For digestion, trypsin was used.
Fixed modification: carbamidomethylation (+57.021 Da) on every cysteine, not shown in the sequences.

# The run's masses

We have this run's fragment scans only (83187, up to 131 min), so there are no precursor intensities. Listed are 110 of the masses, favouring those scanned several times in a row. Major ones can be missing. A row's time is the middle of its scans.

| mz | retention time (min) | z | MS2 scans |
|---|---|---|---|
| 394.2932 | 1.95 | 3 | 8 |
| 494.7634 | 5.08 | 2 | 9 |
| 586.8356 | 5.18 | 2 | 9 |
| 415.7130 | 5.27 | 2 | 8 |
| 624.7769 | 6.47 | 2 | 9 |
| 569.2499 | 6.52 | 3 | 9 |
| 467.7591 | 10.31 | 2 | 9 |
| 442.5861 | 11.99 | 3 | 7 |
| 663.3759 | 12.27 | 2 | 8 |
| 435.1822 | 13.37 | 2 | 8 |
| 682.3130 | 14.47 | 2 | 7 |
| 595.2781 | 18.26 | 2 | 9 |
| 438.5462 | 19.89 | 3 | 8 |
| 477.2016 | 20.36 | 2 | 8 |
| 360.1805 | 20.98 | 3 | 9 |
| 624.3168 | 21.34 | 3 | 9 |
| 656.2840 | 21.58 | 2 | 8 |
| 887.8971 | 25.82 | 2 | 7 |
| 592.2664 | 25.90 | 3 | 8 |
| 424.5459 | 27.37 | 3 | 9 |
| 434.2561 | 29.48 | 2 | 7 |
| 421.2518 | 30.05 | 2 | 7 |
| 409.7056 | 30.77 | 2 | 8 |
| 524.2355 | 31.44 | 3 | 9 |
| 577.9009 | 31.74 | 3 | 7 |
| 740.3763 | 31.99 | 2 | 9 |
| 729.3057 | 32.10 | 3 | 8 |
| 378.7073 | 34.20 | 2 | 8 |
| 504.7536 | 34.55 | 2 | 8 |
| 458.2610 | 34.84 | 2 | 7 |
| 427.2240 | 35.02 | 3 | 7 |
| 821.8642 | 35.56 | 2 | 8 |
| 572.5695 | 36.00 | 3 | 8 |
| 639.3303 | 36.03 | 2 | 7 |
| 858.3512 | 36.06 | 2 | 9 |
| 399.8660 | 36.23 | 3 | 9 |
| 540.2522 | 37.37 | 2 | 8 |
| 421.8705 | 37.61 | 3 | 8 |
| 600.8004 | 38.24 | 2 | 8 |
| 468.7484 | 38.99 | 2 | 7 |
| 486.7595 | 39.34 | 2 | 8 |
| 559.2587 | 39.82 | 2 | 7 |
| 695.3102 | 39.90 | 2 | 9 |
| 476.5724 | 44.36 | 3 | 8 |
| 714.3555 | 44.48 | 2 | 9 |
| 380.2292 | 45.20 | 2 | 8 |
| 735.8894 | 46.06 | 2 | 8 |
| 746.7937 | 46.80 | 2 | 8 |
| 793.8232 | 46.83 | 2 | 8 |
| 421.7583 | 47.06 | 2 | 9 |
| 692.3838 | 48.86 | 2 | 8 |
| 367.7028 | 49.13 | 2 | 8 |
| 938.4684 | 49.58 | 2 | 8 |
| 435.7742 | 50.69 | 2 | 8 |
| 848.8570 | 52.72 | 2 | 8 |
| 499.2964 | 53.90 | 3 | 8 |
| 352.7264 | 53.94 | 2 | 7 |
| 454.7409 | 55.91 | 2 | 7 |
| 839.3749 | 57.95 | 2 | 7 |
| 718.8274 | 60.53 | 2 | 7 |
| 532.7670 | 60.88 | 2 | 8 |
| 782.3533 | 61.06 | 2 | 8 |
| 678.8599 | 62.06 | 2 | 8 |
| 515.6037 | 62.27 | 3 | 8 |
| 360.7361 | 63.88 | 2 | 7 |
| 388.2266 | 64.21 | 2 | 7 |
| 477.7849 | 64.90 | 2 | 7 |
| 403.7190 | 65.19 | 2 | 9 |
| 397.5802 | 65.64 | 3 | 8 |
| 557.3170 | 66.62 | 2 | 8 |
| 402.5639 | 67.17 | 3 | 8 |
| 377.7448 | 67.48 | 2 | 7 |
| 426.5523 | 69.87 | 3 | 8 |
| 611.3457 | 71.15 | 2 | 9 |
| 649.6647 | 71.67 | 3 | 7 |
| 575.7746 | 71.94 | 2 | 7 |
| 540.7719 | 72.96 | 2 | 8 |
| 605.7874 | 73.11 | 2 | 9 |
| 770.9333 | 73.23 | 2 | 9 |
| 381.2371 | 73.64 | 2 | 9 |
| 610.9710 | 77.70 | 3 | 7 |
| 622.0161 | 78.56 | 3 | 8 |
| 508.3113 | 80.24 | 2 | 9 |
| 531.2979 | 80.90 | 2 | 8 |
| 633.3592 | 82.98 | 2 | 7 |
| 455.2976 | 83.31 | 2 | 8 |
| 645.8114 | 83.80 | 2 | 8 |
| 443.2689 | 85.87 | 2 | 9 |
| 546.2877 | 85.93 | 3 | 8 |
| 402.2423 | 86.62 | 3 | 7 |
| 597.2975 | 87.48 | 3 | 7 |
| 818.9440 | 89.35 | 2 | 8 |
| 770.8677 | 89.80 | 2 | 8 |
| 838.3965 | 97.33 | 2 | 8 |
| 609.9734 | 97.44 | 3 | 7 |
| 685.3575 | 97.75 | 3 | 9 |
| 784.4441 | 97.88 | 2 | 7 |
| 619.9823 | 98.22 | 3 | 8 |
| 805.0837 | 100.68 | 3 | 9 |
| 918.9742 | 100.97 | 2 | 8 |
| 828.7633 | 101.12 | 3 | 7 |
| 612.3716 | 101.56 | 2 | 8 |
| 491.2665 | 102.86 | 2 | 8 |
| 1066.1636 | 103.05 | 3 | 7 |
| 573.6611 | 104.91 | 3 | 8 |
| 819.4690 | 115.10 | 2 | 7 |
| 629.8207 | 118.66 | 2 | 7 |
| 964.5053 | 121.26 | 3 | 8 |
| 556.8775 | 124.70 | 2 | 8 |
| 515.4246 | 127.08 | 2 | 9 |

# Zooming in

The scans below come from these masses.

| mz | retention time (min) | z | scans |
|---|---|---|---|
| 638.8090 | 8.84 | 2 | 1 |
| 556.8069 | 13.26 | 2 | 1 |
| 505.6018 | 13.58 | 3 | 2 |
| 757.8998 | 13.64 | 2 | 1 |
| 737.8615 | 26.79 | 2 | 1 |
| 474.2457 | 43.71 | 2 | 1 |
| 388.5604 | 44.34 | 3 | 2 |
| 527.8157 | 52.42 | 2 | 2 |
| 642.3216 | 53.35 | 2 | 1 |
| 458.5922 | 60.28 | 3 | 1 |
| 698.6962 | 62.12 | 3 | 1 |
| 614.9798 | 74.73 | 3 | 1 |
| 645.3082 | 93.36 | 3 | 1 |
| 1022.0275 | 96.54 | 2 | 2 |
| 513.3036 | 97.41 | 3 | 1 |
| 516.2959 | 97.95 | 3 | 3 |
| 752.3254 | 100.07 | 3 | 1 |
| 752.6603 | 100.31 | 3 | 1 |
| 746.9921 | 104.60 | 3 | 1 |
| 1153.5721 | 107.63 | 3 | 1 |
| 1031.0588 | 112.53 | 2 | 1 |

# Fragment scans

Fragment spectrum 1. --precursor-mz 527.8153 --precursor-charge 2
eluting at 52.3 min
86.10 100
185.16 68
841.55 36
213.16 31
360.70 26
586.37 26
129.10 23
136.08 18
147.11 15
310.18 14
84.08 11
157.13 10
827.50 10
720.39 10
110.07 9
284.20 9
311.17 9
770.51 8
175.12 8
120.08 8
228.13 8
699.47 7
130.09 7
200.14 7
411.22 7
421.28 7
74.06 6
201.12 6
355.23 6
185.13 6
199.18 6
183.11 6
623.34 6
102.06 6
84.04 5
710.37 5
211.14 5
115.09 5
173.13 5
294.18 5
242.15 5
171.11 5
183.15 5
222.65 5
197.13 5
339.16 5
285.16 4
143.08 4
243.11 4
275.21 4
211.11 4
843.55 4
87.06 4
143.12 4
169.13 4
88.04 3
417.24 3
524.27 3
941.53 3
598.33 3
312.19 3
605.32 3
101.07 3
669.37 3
Top hit: no reliable match
Part of the spectrum fits: LVAALPTIKK/2 at m/z 527.36, with y1 147.11, b2 213.16, y2 275.21, b3 284.20, b4 355.23, y6 699.47, y7 770.51, y8 841.55

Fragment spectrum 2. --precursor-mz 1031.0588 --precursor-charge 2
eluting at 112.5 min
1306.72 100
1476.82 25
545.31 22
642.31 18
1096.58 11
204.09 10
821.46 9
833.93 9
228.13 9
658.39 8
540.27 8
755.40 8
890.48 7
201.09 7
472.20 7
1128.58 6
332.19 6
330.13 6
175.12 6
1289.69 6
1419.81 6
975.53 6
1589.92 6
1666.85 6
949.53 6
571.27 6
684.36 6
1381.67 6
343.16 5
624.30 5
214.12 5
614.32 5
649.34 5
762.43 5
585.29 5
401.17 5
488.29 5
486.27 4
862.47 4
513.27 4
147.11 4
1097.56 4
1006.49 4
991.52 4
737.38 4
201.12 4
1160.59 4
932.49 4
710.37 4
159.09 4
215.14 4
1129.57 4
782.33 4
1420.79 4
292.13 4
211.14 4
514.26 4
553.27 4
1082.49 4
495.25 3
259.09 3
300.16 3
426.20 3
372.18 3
Top hit: none found

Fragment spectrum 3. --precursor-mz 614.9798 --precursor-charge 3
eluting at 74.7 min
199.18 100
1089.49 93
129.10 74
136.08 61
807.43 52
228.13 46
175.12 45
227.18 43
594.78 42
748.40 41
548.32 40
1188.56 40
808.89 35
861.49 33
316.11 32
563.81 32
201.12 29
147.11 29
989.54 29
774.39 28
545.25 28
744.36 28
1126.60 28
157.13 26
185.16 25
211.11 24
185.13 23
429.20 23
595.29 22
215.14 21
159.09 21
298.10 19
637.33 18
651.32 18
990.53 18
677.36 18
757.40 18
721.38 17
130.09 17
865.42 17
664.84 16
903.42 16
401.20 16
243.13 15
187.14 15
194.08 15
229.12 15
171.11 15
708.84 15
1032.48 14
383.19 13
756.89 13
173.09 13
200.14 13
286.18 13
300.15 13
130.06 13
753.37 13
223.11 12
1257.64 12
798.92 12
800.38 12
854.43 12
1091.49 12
Top hit: ILEADIVGEEHYEVAR
Conf.: 99%
Peak labels:
a2	199.18
y9	1089.49
imm Y	136.08
y1	175.12
b2	227.18
y10++	594.78
y10	1188.56
y14++	808.89
internal-EAD	316.11
y6	774.39
y9++	545.25
y13++	744.36
internal-LEAD	429.20
internal-EAD-H2O	298.10
y5	637.33
y11++	651.32
y15++	865.42
y7	903.42
y12++	708.84
y8	1032.48
internal-ADI	300.15
y14-NH3++	800.38

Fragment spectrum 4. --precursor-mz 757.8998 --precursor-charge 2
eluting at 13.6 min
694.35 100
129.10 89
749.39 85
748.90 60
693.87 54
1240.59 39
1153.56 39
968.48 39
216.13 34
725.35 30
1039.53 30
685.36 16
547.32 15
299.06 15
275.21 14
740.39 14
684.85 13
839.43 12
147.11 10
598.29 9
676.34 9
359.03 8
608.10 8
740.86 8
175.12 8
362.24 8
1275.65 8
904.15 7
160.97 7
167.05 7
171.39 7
Top hit: GAPTRDQLEANSKK
Conf.: 99%
Peak labels:
y1-H2O	129.10
prec-NH3++	749.39
prec-H2O++	748.90
y12++	693.87
b12	1240.59
b11	1153.56
b9	968.48
internal-SK	216.13
b10	1039.53
y12-NH3++	685.36
y5	547.32
y2	275.21
b13++	684.85
b8	839.43
y1	147.11
b6	598.29
b13-NH3++	676.34
y3	362.24

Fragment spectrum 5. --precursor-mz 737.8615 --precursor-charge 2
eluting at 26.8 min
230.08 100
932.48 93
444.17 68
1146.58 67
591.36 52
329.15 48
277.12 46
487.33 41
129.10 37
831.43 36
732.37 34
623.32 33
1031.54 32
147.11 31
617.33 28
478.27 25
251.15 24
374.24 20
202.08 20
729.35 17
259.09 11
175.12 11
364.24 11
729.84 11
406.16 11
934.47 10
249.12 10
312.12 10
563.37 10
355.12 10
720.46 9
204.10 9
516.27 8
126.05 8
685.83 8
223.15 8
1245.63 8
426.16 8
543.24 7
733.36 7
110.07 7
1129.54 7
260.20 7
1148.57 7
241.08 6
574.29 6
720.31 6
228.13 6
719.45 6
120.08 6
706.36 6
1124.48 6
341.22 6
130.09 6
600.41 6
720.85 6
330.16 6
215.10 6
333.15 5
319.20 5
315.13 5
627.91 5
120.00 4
Top hit: NDVDVTVDNRAEK
Conf.: 99%
Peak labels:
b2	230.08
y8	932.48
b4	444.17
y10	1146.58
b3	329.15
y1-H2O	129.10
y7	831.43
y6	732.37
y11++	623.32
y9	1031.54
y1	147.11
y5	617.33
a2	202.08
prec-NH3++	729.35
b3-NH3	312.12
y9++	516.27
y11	1245.63
b4-H2O	426.16
b5	543.24
y10-NH3	1129.54
y1-NH3	130.09
internal-DV	215.10

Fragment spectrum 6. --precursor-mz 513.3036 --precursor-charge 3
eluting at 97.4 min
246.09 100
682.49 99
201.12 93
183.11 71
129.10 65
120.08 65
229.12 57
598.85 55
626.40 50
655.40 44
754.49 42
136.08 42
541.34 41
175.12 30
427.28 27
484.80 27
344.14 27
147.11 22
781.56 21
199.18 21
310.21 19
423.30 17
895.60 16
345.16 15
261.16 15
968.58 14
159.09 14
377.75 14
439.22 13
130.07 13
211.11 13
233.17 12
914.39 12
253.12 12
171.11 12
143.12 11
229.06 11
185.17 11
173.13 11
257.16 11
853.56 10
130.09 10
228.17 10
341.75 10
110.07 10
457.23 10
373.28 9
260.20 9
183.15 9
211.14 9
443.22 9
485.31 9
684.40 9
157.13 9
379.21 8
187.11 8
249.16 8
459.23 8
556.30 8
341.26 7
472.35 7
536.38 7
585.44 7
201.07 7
Top hit: EVLDIDVKLPIQR
Conf.: 99%
Peak labels:
a2	201.12
b2	229.12
y10++	598.85
y5	626.40
y11++	655.40
y6	754.49
y9++	541.34
y1	175.12
y7++	427.28
y8++	484.80
internal-DID	344.14
y6++	377.75
b4-H2O	439.22
b2-H2O	211.11
y4++	257.16
y7	853.56
b4	457.23
internal-VKL	341.26
Probable second peptide in the scan: MNVPLVILK/2 at m/z 513.82, with y1 147.11, b2 246.09, y2 260.20, b3 345.16, y3 373.28, y5 585.44, y6 682.49, y7 781.56, y8 895.60

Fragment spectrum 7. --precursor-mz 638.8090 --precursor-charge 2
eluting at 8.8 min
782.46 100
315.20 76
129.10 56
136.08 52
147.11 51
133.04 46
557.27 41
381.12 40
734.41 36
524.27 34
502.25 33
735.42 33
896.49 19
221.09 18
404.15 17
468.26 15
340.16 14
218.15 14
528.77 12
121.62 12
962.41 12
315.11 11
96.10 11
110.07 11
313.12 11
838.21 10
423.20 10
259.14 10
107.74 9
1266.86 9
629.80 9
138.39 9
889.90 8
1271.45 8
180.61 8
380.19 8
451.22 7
Top hit: YGCNPNQKPAK
Conf.: 98%
Peak labels:
y7	782.46
y3	315.20
y1-H2O	129.10
imm Y	136.08
y1	147.11
imm C(cam)	133.04
y10++	557.27
b3	381.12
y8	896.49
b2	221.09
internal-PNQK	468.26
internal-PNQ	340.16
y2	218.15
y9++	528.77
b8	962.41
prec-H2O++	629.80

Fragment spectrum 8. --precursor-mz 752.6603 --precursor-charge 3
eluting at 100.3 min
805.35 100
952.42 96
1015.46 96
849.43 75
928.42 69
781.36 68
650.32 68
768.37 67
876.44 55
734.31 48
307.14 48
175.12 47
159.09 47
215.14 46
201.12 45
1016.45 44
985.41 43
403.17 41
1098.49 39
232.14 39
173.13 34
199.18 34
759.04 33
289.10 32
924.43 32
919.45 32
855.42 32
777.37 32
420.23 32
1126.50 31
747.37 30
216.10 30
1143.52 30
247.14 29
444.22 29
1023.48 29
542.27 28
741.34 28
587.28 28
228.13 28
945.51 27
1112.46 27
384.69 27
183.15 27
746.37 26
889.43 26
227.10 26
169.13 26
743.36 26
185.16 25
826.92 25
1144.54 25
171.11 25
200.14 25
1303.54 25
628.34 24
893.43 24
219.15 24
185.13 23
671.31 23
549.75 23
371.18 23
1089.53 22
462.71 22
Top hit: SDREVM[Oxidation]AFCQSFMTELCK isolated at M+1
Conf.: 99%
Peak labels:
b7	805.35
b8	952.42
y8	1015.46
y7	928.42
y6	781.36
y5	650.32
b6	734.31
y2	307.14
b7++	403.17
a8	924.43
y3	420.23
y9-NH3	1126.50
y9	1143.52
b5	587.28
b9	1112.46
y10	1303.54

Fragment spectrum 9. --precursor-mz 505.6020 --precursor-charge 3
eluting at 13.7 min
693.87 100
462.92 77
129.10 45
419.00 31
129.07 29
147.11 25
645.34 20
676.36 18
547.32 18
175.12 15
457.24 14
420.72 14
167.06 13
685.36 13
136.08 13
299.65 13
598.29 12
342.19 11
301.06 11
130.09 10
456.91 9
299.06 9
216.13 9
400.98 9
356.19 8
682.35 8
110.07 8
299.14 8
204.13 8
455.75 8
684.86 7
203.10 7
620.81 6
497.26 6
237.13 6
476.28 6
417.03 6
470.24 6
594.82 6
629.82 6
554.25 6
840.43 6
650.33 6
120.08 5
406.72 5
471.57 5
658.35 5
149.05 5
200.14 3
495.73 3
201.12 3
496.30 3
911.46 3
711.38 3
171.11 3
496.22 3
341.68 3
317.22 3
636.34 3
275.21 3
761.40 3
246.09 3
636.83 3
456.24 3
Same neutral mass as scan 4, in a different charge state and at about the same time. Shared peaks include that scan's b6, y1, y2, y5 and y12++.
Top hit: GAPTRDQLEANSKK
Conf.: 98%
Peak labels:
y12++	693.87
y12+++	462.92
y1-H2O	129.10
b2	129.07
y1	147.11
y11++	645.34
y6	676.36
y5	547.32
y12-NH3++	685.36
b6++	299.65
b6	598.29
y1-NH3	130.09
y12-H2O++	684.86
y4	476.28
internal-PTRD	470.24
y10++	594.82
y6-H2O	658.35
internal-PTRDQL	711.38
y11-H2O++	636.34
y2	275.21
y11-NH3++	636.83

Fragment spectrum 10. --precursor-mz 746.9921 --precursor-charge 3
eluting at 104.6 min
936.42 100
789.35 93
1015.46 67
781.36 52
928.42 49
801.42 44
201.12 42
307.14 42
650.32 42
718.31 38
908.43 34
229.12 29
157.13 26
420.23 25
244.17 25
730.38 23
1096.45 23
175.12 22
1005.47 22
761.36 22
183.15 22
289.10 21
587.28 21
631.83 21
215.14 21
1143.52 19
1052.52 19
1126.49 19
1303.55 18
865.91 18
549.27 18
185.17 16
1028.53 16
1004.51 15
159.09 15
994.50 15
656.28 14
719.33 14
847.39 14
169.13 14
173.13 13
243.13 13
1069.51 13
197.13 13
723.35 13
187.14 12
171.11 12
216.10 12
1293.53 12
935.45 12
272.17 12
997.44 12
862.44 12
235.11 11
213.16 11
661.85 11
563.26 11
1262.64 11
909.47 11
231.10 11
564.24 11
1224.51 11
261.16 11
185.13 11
Top hit: SDREVMAFCQSFMTELCK
Conf.: 99%
Peak labels:
b8	936.42
b7	789.35
y8	1015.46
y6	781.36
y7	928.42
internal-EV-CO	201.12
y2	307.14
y5	650.32
b6	718.31
a8	908.43
internal-EV	229.12
y3	420.23
b9	1096.45
a7	761.36
internal-CQ	289.10
b5	587.28
internal-EL-CO	215.14
y9	1143.52
y9-NH3	1126.49
y10	1303.55
y4	549.27
b11++	656.28
internal-EL	243.13
internal-QS	216.10
b11-H2O	1293.53
y8-H2O	997.44
internal-SF	235.11
y9-H2O++	563.26
internal-TE	231.10
b10	1224.51

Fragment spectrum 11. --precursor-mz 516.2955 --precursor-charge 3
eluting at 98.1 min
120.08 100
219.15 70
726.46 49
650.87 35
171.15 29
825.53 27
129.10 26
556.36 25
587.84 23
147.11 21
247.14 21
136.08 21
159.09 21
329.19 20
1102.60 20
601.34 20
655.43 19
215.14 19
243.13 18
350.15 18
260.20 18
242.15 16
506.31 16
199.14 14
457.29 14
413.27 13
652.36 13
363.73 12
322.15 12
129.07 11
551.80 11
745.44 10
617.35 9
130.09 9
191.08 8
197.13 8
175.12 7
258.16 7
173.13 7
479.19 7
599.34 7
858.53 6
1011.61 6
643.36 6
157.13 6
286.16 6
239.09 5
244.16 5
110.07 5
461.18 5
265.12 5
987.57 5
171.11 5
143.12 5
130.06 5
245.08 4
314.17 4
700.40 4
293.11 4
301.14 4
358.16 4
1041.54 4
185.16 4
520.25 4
Top hit: FVVVDELKLDEIK
Conf.: 99%
Peak labels:
imm F	120.08
a2	219.15
y11++	650.87
y1-H2O	129.10
y1	147.11
b2	247.14
y9	1102.60
y10++	601.34
y2	260.20
y9++	551.80
y6	745.44
y5	617.35
y1-NH3	130.09
y5-H2O	599.34
y7	858.53
y8	987.57
internal-VVD	314.17
y12++	700.40
internal-DEL	358.16
Probable second peptide in the scan: GALEYWVAVVKPGR/3 at m/z 515.62, with b2 129.07, y1 175.12, b3 242.15, y3 329.19, y4 457.29, y5 556.36, y6 655.43, y7 726.46, y8 825.53, y9 1011.61

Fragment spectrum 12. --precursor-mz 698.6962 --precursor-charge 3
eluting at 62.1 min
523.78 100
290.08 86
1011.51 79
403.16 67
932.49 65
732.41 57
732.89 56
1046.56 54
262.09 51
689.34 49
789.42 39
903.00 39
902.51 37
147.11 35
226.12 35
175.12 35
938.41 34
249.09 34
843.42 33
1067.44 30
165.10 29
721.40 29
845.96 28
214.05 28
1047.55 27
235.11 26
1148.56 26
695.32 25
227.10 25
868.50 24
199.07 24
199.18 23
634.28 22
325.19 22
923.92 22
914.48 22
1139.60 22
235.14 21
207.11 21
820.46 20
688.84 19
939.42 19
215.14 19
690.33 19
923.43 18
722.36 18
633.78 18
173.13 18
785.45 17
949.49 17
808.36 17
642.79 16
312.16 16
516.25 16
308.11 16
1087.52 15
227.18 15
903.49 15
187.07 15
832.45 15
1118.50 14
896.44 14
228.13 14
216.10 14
Top hit: CELINPQVKPAPQDLQDK isolated at M+1
Conf.: 90%
Peak labels:
b2	290.08
y9	1011.51
b3	403.16
a2	262.09
y14++	789.42
y16++	902.51
y1	147.11
y7	843.42
y15++	845.96
internal-INP	325.19
y10	1139.60
b4	516.25
y8-H2O	896.44

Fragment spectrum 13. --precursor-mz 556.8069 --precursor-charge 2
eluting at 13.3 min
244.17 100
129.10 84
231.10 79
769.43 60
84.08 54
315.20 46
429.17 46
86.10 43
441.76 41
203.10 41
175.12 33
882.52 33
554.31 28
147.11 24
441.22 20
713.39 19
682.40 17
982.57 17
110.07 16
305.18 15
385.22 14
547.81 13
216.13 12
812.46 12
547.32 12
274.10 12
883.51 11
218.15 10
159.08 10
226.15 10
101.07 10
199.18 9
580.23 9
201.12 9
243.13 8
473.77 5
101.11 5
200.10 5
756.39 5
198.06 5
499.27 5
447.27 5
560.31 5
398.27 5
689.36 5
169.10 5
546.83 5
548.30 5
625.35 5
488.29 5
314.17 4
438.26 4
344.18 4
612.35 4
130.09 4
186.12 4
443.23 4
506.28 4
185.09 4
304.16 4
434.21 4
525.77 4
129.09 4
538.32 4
Top hit: none found
Part of the spectrum fits: KGIVTAVHSAK/2 at m/z 555.84, with y1 147.11, b2 186.12, y2 218.15, y3 305.18, b4 398.27, y6 612.35, y7 713.39, y8 812.46, y10 982.57

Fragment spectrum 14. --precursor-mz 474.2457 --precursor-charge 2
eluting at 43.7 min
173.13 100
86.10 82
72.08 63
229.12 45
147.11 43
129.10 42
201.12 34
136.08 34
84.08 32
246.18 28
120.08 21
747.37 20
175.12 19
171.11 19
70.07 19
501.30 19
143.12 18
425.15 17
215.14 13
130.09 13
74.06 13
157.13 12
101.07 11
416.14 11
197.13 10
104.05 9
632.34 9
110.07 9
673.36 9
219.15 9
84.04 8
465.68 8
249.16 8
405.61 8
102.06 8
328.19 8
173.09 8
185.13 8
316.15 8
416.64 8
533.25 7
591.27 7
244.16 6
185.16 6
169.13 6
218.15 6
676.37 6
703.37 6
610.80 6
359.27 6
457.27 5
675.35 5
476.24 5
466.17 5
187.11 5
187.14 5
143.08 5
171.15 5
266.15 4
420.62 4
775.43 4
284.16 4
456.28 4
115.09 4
Top hit: TVDMPSVAK
Conf.: 95%
Peak labels:
a2	173.13
imm V	72.08
y1	147.11
y1-H2O	129.10
b2	201.12
imm K-NH3	84.08
y7	747.37
imm P	70.07
y5	501.30
y1-NH3	130.09
a1	74.06
imm M	104.05
y6	632.34
b3	316.15
y2	218.15
internal-PSV-H2O	266.15
internal-PSV	284.16

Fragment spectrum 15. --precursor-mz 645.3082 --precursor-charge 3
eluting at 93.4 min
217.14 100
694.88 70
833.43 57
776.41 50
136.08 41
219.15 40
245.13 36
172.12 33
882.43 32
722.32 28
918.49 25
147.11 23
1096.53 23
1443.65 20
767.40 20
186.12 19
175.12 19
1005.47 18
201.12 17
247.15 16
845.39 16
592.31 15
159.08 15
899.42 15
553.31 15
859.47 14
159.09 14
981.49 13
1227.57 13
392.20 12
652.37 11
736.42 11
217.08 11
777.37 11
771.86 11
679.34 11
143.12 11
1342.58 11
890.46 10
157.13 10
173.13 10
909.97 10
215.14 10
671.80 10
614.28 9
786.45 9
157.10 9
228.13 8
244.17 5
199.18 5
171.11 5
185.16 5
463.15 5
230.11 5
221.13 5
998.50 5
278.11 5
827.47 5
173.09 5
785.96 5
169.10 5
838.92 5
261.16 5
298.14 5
Top hit: MIFVTDMDVDDVSYRK
Conf.: 99%
Peak labels:
a2	217.14
imm Y	136.08
internal-FV-CO	219.15
b2	245.13
y7	882.43
y12++	722.32
y1	147.11
y9	1096.53
y12	1443.65
y6	767.40
internal-VT	201.12
internal-FV	247.15
y14++	845.39
b5	592.31
y4	553.31
y8	981.49
y10	1227.57
b3	392.20
y5	652.37
internal-TD	217.08
y13++	771.86
y11	1342.58
internal-VT-CO	173.13
y11++	671.80
y10++	614.28
internal-TDMD	463.15
internal-IF	261.16

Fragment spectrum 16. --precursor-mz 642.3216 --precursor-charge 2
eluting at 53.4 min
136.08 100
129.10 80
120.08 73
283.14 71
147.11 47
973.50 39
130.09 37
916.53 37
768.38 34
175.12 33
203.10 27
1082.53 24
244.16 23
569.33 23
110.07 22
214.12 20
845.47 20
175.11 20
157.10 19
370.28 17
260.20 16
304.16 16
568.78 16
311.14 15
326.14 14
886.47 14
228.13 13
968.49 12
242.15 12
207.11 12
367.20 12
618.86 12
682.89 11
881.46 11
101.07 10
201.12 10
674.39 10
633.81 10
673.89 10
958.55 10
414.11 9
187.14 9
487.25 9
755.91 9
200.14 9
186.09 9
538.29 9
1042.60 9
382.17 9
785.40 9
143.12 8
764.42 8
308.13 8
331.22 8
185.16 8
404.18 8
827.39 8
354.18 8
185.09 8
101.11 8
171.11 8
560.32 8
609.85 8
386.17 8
Top hit: no peptide assigned

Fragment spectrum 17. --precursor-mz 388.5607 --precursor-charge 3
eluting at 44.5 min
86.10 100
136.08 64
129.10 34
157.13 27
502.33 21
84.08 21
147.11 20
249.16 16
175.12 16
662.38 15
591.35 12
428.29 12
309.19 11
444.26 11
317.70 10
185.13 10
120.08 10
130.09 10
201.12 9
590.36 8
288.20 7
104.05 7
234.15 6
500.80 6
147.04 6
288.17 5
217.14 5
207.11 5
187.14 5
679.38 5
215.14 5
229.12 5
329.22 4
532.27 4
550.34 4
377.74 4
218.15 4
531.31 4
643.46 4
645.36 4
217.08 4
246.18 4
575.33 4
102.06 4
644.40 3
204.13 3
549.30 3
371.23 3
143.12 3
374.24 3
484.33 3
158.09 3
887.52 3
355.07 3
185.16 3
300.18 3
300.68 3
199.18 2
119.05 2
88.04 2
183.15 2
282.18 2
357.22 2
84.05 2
Top hit: YIDEGKLVVK
Conf.: 99%
Peak labels:
imm L/I	86.10
imm Y	136.08
y1-H2O	129.10
imm K-NH3	84.08
y1	147.11
a2	249.16
y8++	444.26
y1-NH3	130.09
y9++	500.80
y7-H2O++	377.74
y2	246.18
imm E	102.06
y8	887.52
imm D	88.04
imm E-H2O	84.05

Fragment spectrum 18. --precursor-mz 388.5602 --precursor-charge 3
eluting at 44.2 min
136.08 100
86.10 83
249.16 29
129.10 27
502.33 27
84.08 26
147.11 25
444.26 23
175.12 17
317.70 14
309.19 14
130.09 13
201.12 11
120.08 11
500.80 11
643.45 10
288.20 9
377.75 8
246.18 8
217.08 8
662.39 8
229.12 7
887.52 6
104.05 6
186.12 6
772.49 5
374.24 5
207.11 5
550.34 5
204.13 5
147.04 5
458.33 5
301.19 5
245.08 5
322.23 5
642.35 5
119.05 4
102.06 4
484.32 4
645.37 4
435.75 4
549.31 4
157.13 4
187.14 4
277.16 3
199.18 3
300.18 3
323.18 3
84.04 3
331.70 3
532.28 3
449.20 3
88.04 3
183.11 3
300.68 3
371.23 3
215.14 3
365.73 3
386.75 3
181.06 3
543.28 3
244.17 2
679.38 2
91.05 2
The same precursor as scan 17 and at about the same time. Shared peaks include that scan's y1, y2, y8, y8++ and y9++.
Top hit: YIDEGKLVVK
Conf.: 99%
Peak labels:
imm Y	136.08
imm L/I	86.10
a2	249.16
y1-H2O	129.10
imm K-NH3	84.08
y1	147.11
y8++	444.26
y1-NH3	130.09
internal-ID-CO	201.12
y9++	500.80
y6	643.45
y7-H2O++	377.75
y2	246.18
internal-DE-CO	217.08
internal-ID	229.12
y8	887.52
internal-GK	186.12
y7	772.49
y4	458.33
internal-DE	245.08
y6++	322.23
imm E	102.06
y8-NH3++	435.75
b2	277.16
imm E-H2O	84.04
imm D	88.04
y7++	386.75

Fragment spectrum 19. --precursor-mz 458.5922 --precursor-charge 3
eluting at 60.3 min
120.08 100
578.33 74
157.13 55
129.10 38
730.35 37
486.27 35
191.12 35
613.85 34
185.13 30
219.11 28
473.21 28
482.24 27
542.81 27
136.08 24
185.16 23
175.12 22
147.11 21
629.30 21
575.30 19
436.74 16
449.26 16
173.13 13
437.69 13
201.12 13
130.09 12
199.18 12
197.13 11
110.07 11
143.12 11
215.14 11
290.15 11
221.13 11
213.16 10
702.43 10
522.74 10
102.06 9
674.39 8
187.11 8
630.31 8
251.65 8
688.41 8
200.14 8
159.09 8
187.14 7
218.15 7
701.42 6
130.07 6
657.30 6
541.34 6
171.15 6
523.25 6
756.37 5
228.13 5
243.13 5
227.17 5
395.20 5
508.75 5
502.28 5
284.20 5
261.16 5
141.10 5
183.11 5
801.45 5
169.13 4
Top hit: FAALVVVGDRNGR
Conf.: 99%
Peak labels:
imm F	120.08
y11++	578.33
y9++	486.27
a2	191.12
y12++	613.85
b2	219.11
y10++	542.81
y1	175.12
y8++	436.74
b3	290.15
y4++	251.65
y6-NH3	657.30
y7-NH3	756.37
y4-NH3++	243.13
y4	502.28
internal-ALV	284.20

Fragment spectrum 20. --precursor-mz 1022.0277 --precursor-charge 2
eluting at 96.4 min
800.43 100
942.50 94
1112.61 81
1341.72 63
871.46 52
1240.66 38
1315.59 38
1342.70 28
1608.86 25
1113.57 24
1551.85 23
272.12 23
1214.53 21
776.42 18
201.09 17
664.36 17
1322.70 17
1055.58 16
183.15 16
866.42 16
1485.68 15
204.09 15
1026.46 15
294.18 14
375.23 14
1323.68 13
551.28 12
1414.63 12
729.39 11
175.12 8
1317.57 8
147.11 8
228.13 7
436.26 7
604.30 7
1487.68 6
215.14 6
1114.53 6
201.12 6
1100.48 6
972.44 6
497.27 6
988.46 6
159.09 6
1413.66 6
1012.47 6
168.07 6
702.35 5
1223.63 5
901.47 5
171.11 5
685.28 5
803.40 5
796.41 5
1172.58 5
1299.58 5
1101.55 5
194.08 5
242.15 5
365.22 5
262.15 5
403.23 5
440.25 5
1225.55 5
Top hit: AEAYGPLTQGIAAPVNDLSR
Conf.: 99%
Peak labels:
y7	800.43
y9	942.50
y11	1112.61
y13	1341.72
y8	871.46
y12	1240.66
y16	1608.86
y15	1551.85
b3	272.12
y15++	776.42
b2	201.09
b14-H2O	1322.70
y10	1055.58
y3	375.23
b14-NH3	1323.68
y1	175.12
y5	604.30
internal-LT	215.14
internal-LS	201.12
internal-PLTQG	497.27
b10	988.46
b7	702.35
y12-NH3	1223.63
internal-GI	171.11
b8	803.40
y16-NH3++	796.41
b12	1172.58
b11	1101.55
internal-GIA	242.15
y2	262.15
internal-PLTQ	440.25

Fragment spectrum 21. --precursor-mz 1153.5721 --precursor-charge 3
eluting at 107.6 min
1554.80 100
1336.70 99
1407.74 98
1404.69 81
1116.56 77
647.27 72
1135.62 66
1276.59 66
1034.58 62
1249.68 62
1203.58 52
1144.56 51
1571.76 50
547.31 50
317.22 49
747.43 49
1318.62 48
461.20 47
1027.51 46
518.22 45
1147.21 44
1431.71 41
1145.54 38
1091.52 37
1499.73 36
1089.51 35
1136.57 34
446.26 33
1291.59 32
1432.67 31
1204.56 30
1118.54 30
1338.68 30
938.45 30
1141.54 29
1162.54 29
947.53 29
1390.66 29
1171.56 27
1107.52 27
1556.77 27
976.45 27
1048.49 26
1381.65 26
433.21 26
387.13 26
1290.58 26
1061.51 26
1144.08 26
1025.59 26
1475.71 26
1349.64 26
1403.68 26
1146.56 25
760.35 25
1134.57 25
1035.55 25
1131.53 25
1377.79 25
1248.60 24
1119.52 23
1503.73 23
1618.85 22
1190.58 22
Top hit: LEEAFEN[Deamidated]QEVLKAPVTQVLDGGLCVNVEEAR isolated at M+1
Conf.: 35%
Other possibilities: LEEAFENQEVLKAPVTQ[Deamidated]VLDGGLCVNVEEAR isolated at M+1, probability 10%; LEEAFENQ[Deamidated]EVLKAPVTQVLDGGLCVNVEEAR isolated at M+1, probability 10%; LEEAFENQEVLKAPVTQVLDGGLCVNVEEAR isolated at M+2, probability 10%
Peak labels, assuming the first:
y11	1203.58
y12	1318.62
b12	1431.71
y27-NH3++	1499.73
y8	976.45
y10	1146.56

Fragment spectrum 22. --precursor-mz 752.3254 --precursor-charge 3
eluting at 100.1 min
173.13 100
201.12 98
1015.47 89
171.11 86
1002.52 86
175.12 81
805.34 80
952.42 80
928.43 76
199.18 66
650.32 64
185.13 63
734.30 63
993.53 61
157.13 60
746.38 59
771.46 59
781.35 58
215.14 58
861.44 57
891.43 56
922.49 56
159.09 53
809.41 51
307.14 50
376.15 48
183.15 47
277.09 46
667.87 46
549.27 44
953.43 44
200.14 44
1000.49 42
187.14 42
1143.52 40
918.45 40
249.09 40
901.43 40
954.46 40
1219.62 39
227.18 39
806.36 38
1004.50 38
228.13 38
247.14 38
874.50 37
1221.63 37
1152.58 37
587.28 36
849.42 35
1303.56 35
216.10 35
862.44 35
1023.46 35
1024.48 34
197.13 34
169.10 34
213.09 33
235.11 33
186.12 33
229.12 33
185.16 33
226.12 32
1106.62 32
Relative to scan 10, this peptide measures about 16.00 Da heavier. Recurring here: scan 10's y2, y4, y5, y6, y7, y8, y9 and y10. Moved by the same mass: that scan's b6 to 734.30, b7 to 805.34, b8 to 952.42.
Top hit: SDREVM[Oxidation]AFCQSFMTELCK
Conf.: 99%
Peak labels:
y8	1015.47
b7	805.34
b8	952.42
y7	928.43
y5	650.32
b6	734.30
y6	781.35
y2	307.14
internal-EVM[Oxidation]	376.15
y4	549.27
y9	1143.52
b5	587.28
y10	1303.56

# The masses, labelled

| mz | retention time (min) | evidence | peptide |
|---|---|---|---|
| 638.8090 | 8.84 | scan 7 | YGCNPNQKPAK |
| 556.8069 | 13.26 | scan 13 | unknown |
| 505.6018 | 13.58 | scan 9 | GAPTRDQLEANSKK |
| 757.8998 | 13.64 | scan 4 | GAPTRDQLEANSKK |
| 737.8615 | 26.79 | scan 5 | NDVDVTVDNRAEK |
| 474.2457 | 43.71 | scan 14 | TVDMPSVAK |
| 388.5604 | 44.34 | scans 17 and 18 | YIDEGKLVVK |
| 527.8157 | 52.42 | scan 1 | unknown |
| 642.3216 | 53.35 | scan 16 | unknown |
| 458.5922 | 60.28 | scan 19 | FAALVVVGDRNGR |
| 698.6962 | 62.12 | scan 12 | CELINPQVKPAPQDLQDK isolated at M+1 |
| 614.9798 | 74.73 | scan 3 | ILEADIVGEEHYEVAR |
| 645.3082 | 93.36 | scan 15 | MIFVTDMDVDDVSYRK |
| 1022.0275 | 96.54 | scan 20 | AEAYGPLTQGIAAPVNDLSR |
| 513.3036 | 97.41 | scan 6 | EVLDIDVKLPIQR |
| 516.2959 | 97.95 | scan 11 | FVVVDELKLDEIK |
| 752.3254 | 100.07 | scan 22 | SDREVM[Oxidation]AFCQSFMTELCK |
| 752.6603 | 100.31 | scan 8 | SDREVM[Oxidation]AFCQSFMTELCK isolated at M+1 |
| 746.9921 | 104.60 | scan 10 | SDREVMAFCQSFMTELCK |
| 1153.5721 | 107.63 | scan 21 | LEEAFEN[Deamidated]QEVLKAPVTQVLDGGLCVNVEEAR isolated at M+1 (only a guess) |
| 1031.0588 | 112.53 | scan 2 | unknown |